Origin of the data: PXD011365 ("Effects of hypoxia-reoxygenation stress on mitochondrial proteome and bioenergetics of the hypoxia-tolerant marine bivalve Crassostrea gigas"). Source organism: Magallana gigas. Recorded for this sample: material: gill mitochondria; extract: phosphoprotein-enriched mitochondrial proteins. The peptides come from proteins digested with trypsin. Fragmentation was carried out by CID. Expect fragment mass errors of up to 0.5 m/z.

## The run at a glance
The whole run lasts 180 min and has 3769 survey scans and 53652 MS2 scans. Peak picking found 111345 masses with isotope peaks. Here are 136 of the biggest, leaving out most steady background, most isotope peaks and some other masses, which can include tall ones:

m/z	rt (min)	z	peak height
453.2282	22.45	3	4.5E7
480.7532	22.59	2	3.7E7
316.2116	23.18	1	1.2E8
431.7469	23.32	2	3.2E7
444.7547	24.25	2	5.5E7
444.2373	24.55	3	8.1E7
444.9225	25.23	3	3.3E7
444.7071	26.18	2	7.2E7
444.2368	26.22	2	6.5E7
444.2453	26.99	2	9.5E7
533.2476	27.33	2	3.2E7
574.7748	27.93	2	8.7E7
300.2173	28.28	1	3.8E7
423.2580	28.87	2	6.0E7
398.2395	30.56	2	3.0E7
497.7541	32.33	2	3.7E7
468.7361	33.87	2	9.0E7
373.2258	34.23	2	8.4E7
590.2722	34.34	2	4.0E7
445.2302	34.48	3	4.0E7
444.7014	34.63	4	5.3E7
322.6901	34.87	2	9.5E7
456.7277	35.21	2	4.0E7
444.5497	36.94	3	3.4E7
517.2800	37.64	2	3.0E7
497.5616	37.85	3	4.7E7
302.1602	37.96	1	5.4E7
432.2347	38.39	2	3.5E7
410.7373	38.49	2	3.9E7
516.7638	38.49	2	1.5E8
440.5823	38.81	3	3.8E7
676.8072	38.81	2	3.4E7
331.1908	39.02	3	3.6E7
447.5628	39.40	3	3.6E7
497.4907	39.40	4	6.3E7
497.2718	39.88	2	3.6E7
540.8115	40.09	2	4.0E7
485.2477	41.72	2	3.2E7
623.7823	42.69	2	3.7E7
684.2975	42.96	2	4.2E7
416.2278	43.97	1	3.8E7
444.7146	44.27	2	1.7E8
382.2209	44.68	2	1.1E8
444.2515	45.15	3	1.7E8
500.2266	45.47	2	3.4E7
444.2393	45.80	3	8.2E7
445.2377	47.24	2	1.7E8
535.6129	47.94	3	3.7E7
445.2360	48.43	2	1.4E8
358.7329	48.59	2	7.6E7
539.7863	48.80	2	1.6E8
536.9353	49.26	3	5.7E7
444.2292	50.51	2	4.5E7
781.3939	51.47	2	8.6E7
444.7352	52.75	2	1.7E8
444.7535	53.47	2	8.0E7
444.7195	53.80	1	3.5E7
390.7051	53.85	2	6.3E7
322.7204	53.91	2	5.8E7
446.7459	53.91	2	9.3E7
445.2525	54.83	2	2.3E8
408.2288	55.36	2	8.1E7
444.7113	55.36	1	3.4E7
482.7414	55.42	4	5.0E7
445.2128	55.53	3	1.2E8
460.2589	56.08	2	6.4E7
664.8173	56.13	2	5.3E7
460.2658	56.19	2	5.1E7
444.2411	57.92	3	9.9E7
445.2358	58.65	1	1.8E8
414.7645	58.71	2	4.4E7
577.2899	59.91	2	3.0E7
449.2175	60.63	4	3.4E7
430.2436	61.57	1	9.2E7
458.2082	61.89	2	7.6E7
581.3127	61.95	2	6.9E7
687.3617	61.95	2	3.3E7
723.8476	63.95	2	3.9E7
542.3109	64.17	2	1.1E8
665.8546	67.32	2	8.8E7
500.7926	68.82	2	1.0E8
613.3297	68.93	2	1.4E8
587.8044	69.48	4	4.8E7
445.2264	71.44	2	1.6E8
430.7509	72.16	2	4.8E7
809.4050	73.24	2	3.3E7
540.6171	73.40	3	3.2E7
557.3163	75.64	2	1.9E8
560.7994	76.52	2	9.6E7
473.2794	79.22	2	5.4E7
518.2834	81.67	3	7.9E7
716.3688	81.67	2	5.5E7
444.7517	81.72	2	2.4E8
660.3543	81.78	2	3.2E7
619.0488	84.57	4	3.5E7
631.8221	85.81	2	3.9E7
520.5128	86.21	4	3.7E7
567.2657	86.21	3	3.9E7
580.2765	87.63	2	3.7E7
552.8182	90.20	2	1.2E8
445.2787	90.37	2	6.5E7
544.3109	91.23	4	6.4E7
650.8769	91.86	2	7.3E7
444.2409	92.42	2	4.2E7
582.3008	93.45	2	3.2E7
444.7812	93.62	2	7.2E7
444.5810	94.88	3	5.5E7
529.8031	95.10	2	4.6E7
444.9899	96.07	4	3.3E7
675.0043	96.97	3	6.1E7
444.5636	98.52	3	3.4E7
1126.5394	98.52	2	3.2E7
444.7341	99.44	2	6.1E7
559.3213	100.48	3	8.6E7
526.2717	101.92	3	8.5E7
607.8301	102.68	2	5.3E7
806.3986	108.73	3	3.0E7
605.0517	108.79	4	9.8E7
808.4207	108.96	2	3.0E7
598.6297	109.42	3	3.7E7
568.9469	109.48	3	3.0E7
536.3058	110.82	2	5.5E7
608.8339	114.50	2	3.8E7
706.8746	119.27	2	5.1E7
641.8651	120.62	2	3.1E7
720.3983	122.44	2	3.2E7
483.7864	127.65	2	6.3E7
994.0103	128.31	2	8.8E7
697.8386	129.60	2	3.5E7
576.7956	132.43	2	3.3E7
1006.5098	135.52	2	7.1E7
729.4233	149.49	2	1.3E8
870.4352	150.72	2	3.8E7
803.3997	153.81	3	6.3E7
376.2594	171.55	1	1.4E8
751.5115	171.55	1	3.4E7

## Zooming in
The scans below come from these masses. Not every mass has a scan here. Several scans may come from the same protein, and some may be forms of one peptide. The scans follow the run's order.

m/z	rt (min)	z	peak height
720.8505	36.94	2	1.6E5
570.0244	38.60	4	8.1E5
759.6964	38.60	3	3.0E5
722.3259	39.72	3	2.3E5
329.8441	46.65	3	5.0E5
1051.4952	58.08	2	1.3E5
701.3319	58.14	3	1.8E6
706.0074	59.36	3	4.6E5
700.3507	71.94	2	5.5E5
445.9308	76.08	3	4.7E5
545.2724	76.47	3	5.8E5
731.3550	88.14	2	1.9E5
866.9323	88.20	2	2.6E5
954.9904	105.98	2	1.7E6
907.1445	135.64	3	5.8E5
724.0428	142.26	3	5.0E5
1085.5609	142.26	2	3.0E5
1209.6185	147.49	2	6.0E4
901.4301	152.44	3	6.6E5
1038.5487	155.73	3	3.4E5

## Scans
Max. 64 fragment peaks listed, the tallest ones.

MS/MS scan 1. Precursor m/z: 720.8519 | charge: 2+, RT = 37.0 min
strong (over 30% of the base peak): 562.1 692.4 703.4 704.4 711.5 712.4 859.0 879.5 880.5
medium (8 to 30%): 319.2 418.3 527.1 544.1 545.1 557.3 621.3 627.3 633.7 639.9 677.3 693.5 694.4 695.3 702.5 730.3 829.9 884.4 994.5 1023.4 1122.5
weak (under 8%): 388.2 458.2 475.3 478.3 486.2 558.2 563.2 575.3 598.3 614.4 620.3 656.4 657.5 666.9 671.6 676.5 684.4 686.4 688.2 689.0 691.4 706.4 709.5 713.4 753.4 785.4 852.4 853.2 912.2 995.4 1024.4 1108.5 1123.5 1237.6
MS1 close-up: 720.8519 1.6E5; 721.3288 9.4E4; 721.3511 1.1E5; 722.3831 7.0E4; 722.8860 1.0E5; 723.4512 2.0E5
Likeliest peptide: SSASNDPAPPVVDGK
Chance of being right: 99%
Source protein: Uncharacterized protein (A0A8W8LV95, Magallana gigas)
Peak identities:
- 319.2: y3
- 418.3: y4
- 544.1: b6-H2O
- 545.1: b6-NH3
- 562.1: b6
- 563.2: b6 isotope
- 598.3: y12 2+
- 614.4: y6
- 633.7: y13 2+
- 677.3: y14 2+
- 711.5: y7
- 730.3: b8
- 879.5: y9
- 880.5: y9 isotope
- 994.5: y10
- 1023.4: b11
- 1024.4: b11 isotope
- 1108.5: y11
- 1122.5: b12
- 1123.5: b12 isotope
- 1237.6: b13

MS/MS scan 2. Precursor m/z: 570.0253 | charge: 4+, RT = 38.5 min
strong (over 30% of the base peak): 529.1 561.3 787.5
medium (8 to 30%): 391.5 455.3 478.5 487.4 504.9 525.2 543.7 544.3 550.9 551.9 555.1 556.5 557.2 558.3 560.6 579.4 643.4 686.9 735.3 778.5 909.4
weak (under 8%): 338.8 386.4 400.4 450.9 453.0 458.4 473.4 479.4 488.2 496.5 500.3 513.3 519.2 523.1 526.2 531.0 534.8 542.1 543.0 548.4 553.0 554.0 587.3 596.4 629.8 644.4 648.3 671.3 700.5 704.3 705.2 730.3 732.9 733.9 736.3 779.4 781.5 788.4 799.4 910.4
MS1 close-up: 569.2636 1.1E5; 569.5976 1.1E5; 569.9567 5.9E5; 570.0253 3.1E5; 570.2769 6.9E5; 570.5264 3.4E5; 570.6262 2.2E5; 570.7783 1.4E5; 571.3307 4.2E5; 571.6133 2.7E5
Likeliest peptide: KDVETMGGSSQASVEGTTHTVR
Chance of being right: 90%
Source protein: Plastin-2 (A0A8W8NS22, Magallana gigas)
Peak identities:
- 487.4: y14 3+
- 551.9: b11-H2O 2+
- 560.6: b11 2+
- 579.4: y11 2+
- 643.4: y12 2+
- 686.9: y13 2+
- 704.3: b6
- 705.2: b6 isotope
- 778.5: y16-H2O 2+
- 787.5: y16 2+

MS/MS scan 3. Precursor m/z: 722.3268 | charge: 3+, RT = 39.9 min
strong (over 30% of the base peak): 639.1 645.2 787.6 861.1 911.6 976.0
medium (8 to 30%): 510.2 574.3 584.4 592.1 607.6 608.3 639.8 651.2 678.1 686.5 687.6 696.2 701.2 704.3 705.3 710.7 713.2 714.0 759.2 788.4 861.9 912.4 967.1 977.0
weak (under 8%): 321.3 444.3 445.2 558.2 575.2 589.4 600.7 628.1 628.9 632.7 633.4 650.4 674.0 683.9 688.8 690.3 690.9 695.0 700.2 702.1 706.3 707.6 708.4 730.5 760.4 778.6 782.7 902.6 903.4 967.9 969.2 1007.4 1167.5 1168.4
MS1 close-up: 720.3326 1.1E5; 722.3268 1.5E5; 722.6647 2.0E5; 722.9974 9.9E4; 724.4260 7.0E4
Likeliest peptide: DVETM[Oxidation]GGSSQASVEGTTHTVR
Chance of being right: 90%
Source protein: Plastin-2 (A0A8W8NS22, Magallana gigas)
Peak identities:
- 445.2: b4
- 574.3: b5-H2O or y17 3+
- 592.1: b5
- 608.3: y18 3+
- 633.4: b13 2+
- 645.2: y19-H2O 3+
- 651.2: y19 3+
- 730.5: y14 2+
- 759.2: y15 2+
- 787.6: y16 2+
- 861.1: y17 2+
- 911.6: y18 2+
- 967.1: y19-H2O 2+
- 976.0: y19 2+

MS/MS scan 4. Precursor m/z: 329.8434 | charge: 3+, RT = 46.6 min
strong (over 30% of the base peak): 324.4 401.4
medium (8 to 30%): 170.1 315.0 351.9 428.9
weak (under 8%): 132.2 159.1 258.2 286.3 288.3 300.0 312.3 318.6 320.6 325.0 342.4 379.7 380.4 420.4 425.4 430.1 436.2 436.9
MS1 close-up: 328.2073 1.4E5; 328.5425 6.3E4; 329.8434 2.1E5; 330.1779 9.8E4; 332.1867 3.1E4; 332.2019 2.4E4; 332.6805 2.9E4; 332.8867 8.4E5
Likeliest peptide: WVNYHLR
Chance of being right: 90%
Source protein: Plastin-2 (A0A8W8NS22, Magallana gigas)
Peak identities:
- 351.9: y5 2+
- 401.4: y6 2+

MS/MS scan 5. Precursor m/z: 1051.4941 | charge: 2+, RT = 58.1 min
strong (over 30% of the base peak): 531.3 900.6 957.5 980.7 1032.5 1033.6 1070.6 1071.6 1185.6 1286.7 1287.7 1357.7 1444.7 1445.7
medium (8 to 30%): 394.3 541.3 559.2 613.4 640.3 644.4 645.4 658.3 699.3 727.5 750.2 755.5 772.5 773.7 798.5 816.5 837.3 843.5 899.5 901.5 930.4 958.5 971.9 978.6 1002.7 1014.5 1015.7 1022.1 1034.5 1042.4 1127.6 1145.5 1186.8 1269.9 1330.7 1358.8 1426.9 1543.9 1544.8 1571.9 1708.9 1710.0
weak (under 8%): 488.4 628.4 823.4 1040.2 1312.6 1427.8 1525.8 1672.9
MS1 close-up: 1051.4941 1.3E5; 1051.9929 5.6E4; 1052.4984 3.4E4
Likeliest peptide: AATGEEVSATDLGGAQLHC[Carbamidomethyl]SK
Chance of being right: 99%
Source protein: methylcrotonoyl-CoA carboxylase (A0A8W8P480, Magallana gigas)
Peak identities:
- 394.3: y3
- 531.3: y4
- 541.3: b6-H2O
- 559.2: b6
- 640.3: b7-H2O
- 644.4: y5
- 645.4: y5 isotope
- 658.3: b7
- 772.5: y6
- 798.5: b9-H2O
- 816.5: b9
- 843.5: y7
- 899.5: b10-H2O
- 900.6: y8
- 957.5: y9
- 958.5: y9 isotope
- 978.6: b20 2+
- 980.7: y19 2+
- 1014.5: b11-H2O
- 1032.5: b11
- 1042.4: precursor-H2O 2+
- 1070.6: y10
- 1071.6: y10 isotope
- 1127.6: b12-H2O
- 1145.5: b12
- 1185.6: y11
- 1186.8: y11 isotope
- 1286.7: y12
- 1287.7: y12 isotope
- 1312.6: b15-H2O
- 1330.7: b15
- 1357.7: y13
- 1358.8: y13 isotope
- 1444.7: y14
- 1445.7: y14 isotope
- 1525.8: y15-H2O
- 1543.9: y15
- 1544.8: y15 isotope
- 1571.9: b17
- 1672.9: y16
- 1708.9: b18
- 1710.0: b18 isotope

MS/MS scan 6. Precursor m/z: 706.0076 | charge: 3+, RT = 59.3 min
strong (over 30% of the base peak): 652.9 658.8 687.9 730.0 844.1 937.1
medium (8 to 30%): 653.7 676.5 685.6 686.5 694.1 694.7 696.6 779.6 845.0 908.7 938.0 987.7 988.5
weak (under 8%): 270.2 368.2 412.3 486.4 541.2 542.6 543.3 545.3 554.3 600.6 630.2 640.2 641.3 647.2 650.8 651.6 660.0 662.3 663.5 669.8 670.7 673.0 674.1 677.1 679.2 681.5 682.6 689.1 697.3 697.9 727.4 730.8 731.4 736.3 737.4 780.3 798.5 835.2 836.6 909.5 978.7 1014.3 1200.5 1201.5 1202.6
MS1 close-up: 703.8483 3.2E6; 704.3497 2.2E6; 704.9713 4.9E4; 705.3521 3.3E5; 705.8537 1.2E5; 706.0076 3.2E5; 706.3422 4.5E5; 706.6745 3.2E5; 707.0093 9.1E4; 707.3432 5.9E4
Likeliest peptide: AATGEEVSATDLGGAQLHC[Propionamide]SK
Chance of being right: 60%
Source protein: methylcrotonoyl-CoA carboxylase (A0A8W8P480, Magallana gigas), if the peptide is right
Peak identities:
- 545.3: y4
- 650.8: y12 2+
- 652.9: y19-H2O 3+
- 658.8: y19 3+
- 676.5: y20-H2O 3+
- 686.5: y13 2+
- 727.4: b8-H2O
- 730.0: y14 2+ or b16 2+
- 779.6: y15 2+
- 844.1: y16 2+
- 908.7: y17 2+
- 937.1: y18 2+
- 987.7: y19 2+

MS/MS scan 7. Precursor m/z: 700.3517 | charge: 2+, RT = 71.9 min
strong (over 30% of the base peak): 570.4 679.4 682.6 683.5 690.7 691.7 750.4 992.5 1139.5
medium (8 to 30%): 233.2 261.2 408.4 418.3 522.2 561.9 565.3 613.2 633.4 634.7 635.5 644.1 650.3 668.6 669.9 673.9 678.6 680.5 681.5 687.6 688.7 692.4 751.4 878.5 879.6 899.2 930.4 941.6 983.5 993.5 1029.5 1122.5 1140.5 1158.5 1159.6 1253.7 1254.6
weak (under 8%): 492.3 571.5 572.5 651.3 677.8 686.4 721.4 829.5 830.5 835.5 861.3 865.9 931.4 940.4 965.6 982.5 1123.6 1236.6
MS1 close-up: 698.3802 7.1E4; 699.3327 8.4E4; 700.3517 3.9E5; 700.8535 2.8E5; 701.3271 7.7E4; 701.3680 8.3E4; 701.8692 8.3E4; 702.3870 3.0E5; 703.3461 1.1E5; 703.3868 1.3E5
Likeliest peptide: IFFNQANM[Oxidation]SALK
Chance of being right: 90%
Source protein: methylcrotonoyl-CoA carboxylase (A0A8W8P480, Magallana gigas)
Peak identities:
- 233.2: a2
- 261.2: b2
- 408.4: b3
- 418.3: y4
- 522.2: b4
- 565.3: y5
- 570.4: y10 2+
- 633.4: b5-NH3
- 644.1: y11 2+
- 650.3: b5
- 651.3: b5 isotope
- 679.4: y6
- 680.5: y6 isotope
- 691.7: precursor-H2O 2+
- 721.4: b6
- 750.4: y7
- 751.4: y7 isotope
- 835.5: b7
- 878.5: y8
- 879.6: y8 isotope
- 965.6: b8-NH3
- 982.5: b8
- 992.5: y9
- 993.5: y9 isotope
- 1122.5: b10-H2O or y10-NH3
- 1139.5: y10
- 1236.6: b11-NH3
- 1253.7: b11
- 1254.6: b11 isotope

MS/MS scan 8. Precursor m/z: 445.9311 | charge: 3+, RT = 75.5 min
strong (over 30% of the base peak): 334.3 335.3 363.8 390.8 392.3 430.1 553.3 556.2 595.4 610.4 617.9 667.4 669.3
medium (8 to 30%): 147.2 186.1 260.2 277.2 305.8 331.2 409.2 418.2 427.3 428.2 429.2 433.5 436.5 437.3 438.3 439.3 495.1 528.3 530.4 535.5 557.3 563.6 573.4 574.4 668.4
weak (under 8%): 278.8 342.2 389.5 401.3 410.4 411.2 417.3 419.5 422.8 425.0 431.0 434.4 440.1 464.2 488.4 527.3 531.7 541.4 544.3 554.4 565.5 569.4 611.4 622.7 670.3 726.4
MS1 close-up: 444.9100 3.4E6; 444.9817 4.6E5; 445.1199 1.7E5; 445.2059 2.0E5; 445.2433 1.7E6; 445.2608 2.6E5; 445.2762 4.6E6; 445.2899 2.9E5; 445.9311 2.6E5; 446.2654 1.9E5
Likeliest peptide: HGTIFLGGPPLVK
Chance of being right: 99%
Source protein: methylcrotonoyl-CoA carboxylase (A0A8W8P480, Magallana gigas)
Peak identities:
- 147.2: y1
- 277.2: y5 2+
- 305.8: y6 2+
- 334.3: y7 2+
- 335.3: b6 2+
- 342.2: y3-NH3
- 363.8: b7 2+
- 390.8: y8 2+
- 392.3: b8 2+
- 409.2: b4
- 439.3: y4-NH3
- 464.2: y9 2+
- 528.3: a5
- 553.3: y5
- 554.4: y5 isotope
- 556.2: b5
- 557.3: b5 isotope
- 595.4: b12 2+
- 610.4: y6
- 611.4: y6 isotope
- 667.4: y7
- 668.4: y7 isotope
- 669.3: b6
- 670.3: b6 isotope
- 726.4: b7

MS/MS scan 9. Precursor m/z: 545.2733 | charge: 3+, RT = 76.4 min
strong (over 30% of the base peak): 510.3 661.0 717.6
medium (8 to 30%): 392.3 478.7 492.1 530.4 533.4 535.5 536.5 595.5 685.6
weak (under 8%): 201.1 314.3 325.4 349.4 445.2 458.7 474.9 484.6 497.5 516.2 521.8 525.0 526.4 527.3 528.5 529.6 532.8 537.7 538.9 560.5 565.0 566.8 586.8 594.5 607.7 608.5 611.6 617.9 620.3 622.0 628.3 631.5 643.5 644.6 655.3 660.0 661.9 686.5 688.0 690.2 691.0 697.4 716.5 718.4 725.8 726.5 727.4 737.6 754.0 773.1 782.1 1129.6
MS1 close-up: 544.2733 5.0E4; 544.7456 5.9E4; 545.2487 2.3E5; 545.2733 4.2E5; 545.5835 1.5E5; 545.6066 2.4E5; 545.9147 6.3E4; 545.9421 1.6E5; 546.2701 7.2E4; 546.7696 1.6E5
Likeliest peptide: AELMLQEADKIGC[Carbamidomethyl]R
Chance of being right: 99%
Source protein: Plastin-2 (A0A8W8NS22, Magallana gigas)
Peak identities:
- 201.1: b2
- 314.3: b3
- 392.3: y3
- 445.2: b4
- 474.9: y8 2+
- 478.7: y12 3+
- 492.1: b9-H2O 2+
- 538.9: y9 2+
- 595.5: y10 2+
- 622.0: b11 2+
- 661.0: y11 2+
- 717.6: y12 2+
- 782.1: y13 2+
- 1129.6: b10

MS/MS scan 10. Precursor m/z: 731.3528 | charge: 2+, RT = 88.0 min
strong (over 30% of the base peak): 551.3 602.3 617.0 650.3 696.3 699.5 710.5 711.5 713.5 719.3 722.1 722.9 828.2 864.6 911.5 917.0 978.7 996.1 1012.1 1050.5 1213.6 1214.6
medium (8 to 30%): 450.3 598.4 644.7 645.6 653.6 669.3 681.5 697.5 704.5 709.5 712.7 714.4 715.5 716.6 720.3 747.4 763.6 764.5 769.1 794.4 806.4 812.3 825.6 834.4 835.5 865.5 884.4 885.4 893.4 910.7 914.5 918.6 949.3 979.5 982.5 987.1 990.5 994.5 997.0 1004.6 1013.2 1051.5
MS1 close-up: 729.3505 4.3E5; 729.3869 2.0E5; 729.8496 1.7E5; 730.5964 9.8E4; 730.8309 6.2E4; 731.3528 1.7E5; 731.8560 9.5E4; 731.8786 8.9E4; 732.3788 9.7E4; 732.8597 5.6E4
Likeliest peptide: TM[Oxidation]YGETLVTGFAR
Chance of being right: 99%
Source protein: methylcrotonoyl-CoA carboxylase (A0A8W8P480, Magallana gigas)
Peak identities:
- 450.3: y4
- 551.3: y5
- 598.4: b5 or y11-H2O 2+
- 650.3: y6
- 722.1: precursor-H2O 2+
- 763.6: y7
- 764.5: y7 isotope
- 794.4: b7-H2O
- 812.3: b7
- 864.6: y8
- 865.5: y8 isotope
- 893.4: b8-H2O
- 911.5: b8
- 994.5: b9-H2O
- 1050.5: y10
- 1213.6: y11
- 1214.6: y11 isotope

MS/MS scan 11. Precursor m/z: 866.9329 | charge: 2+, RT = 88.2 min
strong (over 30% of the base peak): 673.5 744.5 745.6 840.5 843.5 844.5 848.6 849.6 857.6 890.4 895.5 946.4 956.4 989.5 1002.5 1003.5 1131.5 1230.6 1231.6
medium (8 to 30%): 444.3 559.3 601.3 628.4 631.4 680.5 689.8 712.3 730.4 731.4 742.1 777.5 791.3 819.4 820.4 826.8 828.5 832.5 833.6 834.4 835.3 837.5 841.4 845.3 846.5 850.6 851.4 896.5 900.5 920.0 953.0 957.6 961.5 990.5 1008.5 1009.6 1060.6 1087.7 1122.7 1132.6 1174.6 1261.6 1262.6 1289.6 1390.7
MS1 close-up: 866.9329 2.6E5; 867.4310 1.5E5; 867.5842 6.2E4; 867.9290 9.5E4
Likeliest peptide: VSGVEC[Propionamide]MIVANDPTVK
Chance of being right: 90%
Source protein: methylcrotonoyl-CoA carboxylase (A0A8W8P480, Magallana gigas)
Peak identities:
- 444.3: y4
- 559.3: y5
- 631.4: y11 2+
- 673.5: y6
- 744.5: y7
- 745.6: y7 isotope
- 777.5: b7
- 843.5: y8
- 844.5: y8 isotope
- 857.6: precursor-H2O 2+
- 890.4: b8
- 956.4: y9
- 989.5: b9
- 990.5: b9 isotope
- 1060.6: b10
- 1087.7: y10
- 1174.6: b11
- 1261.6: y11
- 1262.6: y11 isotope
- 1289.6: b12
- 1390.7: y12

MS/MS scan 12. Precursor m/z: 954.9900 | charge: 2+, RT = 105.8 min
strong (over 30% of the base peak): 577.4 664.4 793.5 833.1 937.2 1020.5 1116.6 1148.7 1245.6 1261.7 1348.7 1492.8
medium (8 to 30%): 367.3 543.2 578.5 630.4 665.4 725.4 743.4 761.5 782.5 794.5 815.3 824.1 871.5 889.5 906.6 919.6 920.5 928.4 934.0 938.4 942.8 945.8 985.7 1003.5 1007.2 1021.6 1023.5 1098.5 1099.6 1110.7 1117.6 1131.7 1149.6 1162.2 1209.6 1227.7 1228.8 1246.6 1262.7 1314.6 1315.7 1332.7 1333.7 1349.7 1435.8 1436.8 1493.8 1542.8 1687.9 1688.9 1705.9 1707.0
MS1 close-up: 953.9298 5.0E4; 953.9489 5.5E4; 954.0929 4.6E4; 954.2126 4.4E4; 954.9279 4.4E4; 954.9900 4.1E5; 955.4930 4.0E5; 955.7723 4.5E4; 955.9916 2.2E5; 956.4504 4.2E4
Likeliest peptide: none found

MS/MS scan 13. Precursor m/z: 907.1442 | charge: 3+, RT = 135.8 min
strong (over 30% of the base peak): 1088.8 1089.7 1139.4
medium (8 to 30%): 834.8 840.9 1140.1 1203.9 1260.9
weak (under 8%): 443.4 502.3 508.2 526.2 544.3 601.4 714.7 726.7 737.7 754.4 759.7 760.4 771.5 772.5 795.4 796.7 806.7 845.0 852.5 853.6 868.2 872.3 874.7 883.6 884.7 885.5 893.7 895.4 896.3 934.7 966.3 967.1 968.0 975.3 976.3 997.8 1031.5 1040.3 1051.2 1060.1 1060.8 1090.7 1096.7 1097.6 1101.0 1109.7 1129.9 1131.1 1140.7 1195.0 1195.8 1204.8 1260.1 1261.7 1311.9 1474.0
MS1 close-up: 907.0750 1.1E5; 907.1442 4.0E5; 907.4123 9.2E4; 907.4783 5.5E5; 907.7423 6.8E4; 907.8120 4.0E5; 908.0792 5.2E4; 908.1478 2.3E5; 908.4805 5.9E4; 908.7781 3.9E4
Likeliest peptide: VTLETPEEPIHPAEELYGIVGANLK
Chance of being right: 99%
Source protein: methylcrotonoyl-CoA carboxylase (A0A8W8P480, Magallana gigas)
Peak identities:
- 502.3: y5
- 544.3: b5
- 601.4: y6
- 714.7: y7
- 737.7: y14 2+
- 771.5: y8
- 834.8: y23-H2O 3+ or y23-NH3 3+
- 840.9: y23 3+
- 934.7: y9
- 1040.3: y19 2+
- 1060.1: b19 2+
- 1088.8: y20 2+
- 1139.4: y21 2+
- 1203.9: y22 2+
- 1474.0: y14

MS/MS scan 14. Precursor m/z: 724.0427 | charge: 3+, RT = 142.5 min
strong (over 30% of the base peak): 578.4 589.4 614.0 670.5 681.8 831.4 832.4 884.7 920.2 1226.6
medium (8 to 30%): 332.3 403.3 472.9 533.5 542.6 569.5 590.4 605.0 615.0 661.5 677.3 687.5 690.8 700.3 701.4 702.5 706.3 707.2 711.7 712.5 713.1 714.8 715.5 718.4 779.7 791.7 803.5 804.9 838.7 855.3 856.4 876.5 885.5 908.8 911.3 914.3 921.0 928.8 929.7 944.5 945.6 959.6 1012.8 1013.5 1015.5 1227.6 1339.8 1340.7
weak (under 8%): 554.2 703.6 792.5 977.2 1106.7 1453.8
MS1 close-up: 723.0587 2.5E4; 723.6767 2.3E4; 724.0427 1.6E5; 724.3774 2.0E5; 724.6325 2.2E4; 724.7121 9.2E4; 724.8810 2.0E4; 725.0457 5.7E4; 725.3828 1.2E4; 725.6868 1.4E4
Likeliest peptide: QLAGGDSLINDAAIIEWANAK
Chance of being right: 99%
Source protein: Plastin-2 (A0A8W8NS22, Magallana gigas)
Peak identities:
- 332.3: y3
- 403.3: y4
- 472.9: y8 2+
- 578.4: b12 2+
- 589.4: y5
- 590.4: y5 isotope
- 605.0: b13-H2O 2+
- 614.0: b13 2+
- 661.5: b14-H2O 2+
- 670.5: b14 2+
- 714.8: y13 2+
- 718.4: y6
- 791.7: b16 2+
- 831.4: y7
- 832.4: y7 isotope
- 884.7: b17 2+
- 920.2: b18 2+
- 944.5: y8
- 945.6: y8 isotope
- 977.2: b19 2+
- 1012.8: b20 2+ or y20-H2O 2+
- 1015.5: y9
- 1226.6: b13
- 1227.6: b13 isotope
- 1339.8: b14
- 1340.7: b14 isotope

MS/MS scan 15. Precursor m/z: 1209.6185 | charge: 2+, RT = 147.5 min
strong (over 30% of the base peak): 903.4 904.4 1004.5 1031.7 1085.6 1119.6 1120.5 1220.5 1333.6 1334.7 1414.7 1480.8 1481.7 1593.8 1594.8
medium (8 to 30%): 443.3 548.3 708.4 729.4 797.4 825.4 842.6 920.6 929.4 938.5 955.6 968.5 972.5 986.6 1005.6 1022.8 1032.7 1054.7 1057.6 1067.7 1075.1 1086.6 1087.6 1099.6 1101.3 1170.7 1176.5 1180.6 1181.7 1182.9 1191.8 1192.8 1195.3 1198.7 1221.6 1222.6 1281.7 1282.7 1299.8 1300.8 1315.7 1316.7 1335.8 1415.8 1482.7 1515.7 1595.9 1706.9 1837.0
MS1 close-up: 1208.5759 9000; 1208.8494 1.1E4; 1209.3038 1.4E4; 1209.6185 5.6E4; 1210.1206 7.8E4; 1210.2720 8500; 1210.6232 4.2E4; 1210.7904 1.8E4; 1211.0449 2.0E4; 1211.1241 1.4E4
Likeliest peptide: IGVSPEEILFLTDTPEEATAASK
Chance of being right: 99%
Source protein: Enolase-phosphatase E1 (CGI_10004564, K1PQI4, Magallana gigas)
Peak identities:
- 548.3: y6
- 797.4: a8 or y15 2+
- 825.4: b8
- 903.4: y9
- 904.4: y9 isotope
- 920.6: b9-H2O
- 938.5: b9
- 986.6: y10-H2O
- 1004.5: y10
- 1005.6: y10 isotope
- 1031.7: y19 2+
- 1057.6: a10
- 1067.7: b10-H2O
- 1075.1: y20 2+
- 1085.6: b10
- 1086.6: b10 isotope
- 1119.6: y11
- 1120.5: y11 isotope
- 1170.7: a11
- 1180.6: b11-H2O
- 1198.7: b11
- 1220.5: y12
- 1221.6: y12 isotope
- 1281.7: b12-H2O
- 1282.7: b12-H2O isotope
- 1299.8: b12
- 1300.8: b12 isotope
- 1333.6: y13
- 1334.7: y13 isotope
- 1414.7: b13
- 1415.8: b13 isotope
- 1480.8: y14
- 1481.7: y14 isotope
- 1515.7: b14
- 1593.8: y15
- 1594.8: y15 isotope
- 1706.9: y16

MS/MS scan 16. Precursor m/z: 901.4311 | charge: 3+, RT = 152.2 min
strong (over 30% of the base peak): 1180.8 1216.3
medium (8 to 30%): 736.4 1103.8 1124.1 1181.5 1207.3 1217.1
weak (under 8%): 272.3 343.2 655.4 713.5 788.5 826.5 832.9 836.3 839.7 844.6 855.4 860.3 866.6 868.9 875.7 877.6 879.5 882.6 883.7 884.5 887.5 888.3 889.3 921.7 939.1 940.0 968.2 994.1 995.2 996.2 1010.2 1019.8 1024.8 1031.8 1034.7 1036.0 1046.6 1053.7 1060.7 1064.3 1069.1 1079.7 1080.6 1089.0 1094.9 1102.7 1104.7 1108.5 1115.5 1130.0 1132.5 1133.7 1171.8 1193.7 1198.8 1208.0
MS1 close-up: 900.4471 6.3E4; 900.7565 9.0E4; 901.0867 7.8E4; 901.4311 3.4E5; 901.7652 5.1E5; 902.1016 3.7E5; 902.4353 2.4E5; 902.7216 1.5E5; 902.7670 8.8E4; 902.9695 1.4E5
Likeliest peptide: NFQEDIKDSEAYC[Carbamidomethyl]YLLEQIAPR
Chance of being right: 90%
Source protein: Plastin-2 (A0A8W8NS22, Magallana gigas)
Peak identities:
- 272.3: y2
- 343.2: y3
- 826.5: y7
- 882.6: b14 2+
- 939.1: b15 2+
- 1102.7: y9
- 1124.1: b18 2+
- 1180.8: b19 2+
- 1207.3: b20-H2O 2+
- 1216.3: b20 2+

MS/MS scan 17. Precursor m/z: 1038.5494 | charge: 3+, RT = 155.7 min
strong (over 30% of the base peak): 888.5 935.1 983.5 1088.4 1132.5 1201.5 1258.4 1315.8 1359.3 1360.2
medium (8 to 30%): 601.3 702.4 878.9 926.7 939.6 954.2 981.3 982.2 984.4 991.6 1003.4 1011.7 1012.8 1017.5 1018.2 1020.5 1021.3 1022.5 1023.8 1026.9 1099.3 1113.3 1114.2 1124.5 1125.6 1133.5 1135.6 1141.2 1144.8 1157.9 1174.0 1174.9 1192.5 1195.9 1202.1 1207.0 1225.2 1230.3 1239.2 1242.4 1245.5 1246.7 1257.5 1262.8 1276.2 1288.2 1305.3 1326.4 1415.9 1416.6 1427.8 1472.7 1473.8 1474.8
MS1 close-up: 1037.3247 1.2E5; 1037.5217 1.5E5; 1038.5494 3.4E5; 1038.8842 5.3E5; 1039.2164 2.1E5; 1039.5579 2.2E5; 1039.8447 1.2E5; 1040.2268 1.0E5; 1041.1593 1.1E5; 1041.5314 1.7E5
Likeliest peptide: IGLLSDINLANHPGLINLLEDGETPEDLK
Chance of being right: 99%
Source protein: Plastin-2 (A0A8W8NS22, Magallana gigas)
Peak identities:
- 601.3: y5
- 888.5: y8
- 935.1: b18 2+
- 939.6: b9
- 991.6: b19 2+
- 1003.4: y9
- 1088.4: y20 2+
- 1124.5: b11
- 1125.6: b11 isotope
- 1132.5: y10
- 1133.5: y10 isotope
- 1144.8: y21 2+
- 1201.5: y22 2+
- 1245.5: y11
- 1246.7: y11 isotope
- 1258.4: y23 2+
- 1315.8: y24 2+
- 1359.3: y25 2+
- 1415.9: y26 2+
- 1427.8: b27 2+
- 1472.7: y13
- 1473.8: y13 isotope

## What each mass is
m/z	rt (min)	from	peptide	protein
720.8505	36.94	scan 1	SSASNDPAPPVVDGK	Uncharacterized protein (A0A8W8LV95)
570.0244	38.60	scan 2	KDVETMGGSSQASVEGTTHTVR	Plastin-2 (A0A8W8NS22)
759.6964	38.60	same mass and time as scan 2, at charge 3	KDVETMGGSSQASVEGTTHTVR	Plastin-2 (A0A8W8NS22)
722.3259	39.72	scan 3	DVETM[Oxidation]GGSSQASVEGTTHTVR	Plastin-2 (A0A8W8NS22)
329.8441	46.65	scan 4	WVNYHLR	Plastin-2 (A0A8W8NS22)
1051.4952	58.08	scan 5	AATGEEVSATDLGGAQLHC[Carbamidomethyl]SK	methylcrotonoyl-CoA carboxylase (A0A8W8P480)
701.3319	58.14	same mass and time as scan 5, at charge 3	AATGEEVSATDLGGAQLHC[Carbamidomethyl]SK	methylcrotonoyl-CoA carboxylase (A0A8W8P480)
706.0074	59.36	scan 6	AATGEEVSATDLGGAQLHC[Propionamide]SK (uncertain)	methylcrotonoyl-CoA carboxylase (A0A8W8P480), if the peptide is right
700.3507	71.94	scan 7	IFFNQANM[Oxidation]SALK	methylcrotonoyl-CoA carboxylase (A0A8W8P480)
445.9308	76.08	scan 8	HGTIFLGGPPLVK	methylcrotonoyl-CoA carboxylase (A0A8W8P480)
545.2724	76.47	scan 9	AELMLQEADKIGC[Carbamidomethyl]R	Plastin-2 (A0A8W8NS22)
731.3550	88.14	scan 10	TM[Oxidation]YGETLVTGFAR	methylcrotonoyl-CoA carboxylase (A0A8W8P480)
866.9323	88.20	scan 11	VSGVEC[Propionamide]MIVANDPTVK	methylcrotonoyl-CoA carboxylase (A0A8W8P480)
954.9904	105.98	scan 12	unlabelled	-
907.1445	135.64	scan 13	VTLETPEEPIHPAEELYGIVGANLK	methylcrotonoyl-CoA carboxylase (A0A8W8P480)
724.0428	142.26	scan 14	QLAGGDSLINDAAIIEWANAK	Plastin-2 (A0A8W8NS22)
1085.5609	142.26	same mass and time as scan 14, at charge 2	QLAGGDSLINDAAIIEWANAK	Plastin-2 (A0A8W8NS22)
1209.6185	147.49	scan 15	IGVSPEEILFLTDTPEEATAASK	Enolase-phosphatase E1 (K1PQI4)
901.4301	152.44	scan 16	NFQEDIKDSEAYC[Carbamidomethyl]YLLEQIAPR	Plastin-2 (A0A8W8NS22)
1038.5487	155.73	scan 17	IGLLSDINLANHPGLINLLEDGETPEDLK	Plastin-2 (A0A8W8NS22)

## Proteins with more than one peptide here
- Scans 2, 3, 4, 9, 14, 16 and 17: 7 peptides of Plastin-2 (A0A8W8NS22, Magallana gigas). These scans cover residues 99-120, 235-263, 274-280, 290-311, 330-343 and 501-521 of its 625 residues.
- Scans 5, 7, 8, 10, 11 and 13: 6 peptides of methylcrotonoyl-CoA carboxylase (A0A8W8P480, Magallana gigas). These scans cover residues 124-139, 192-203, 234-267, 300-324 and 347-359 of its 561 residues. Scan 6 may belong here too.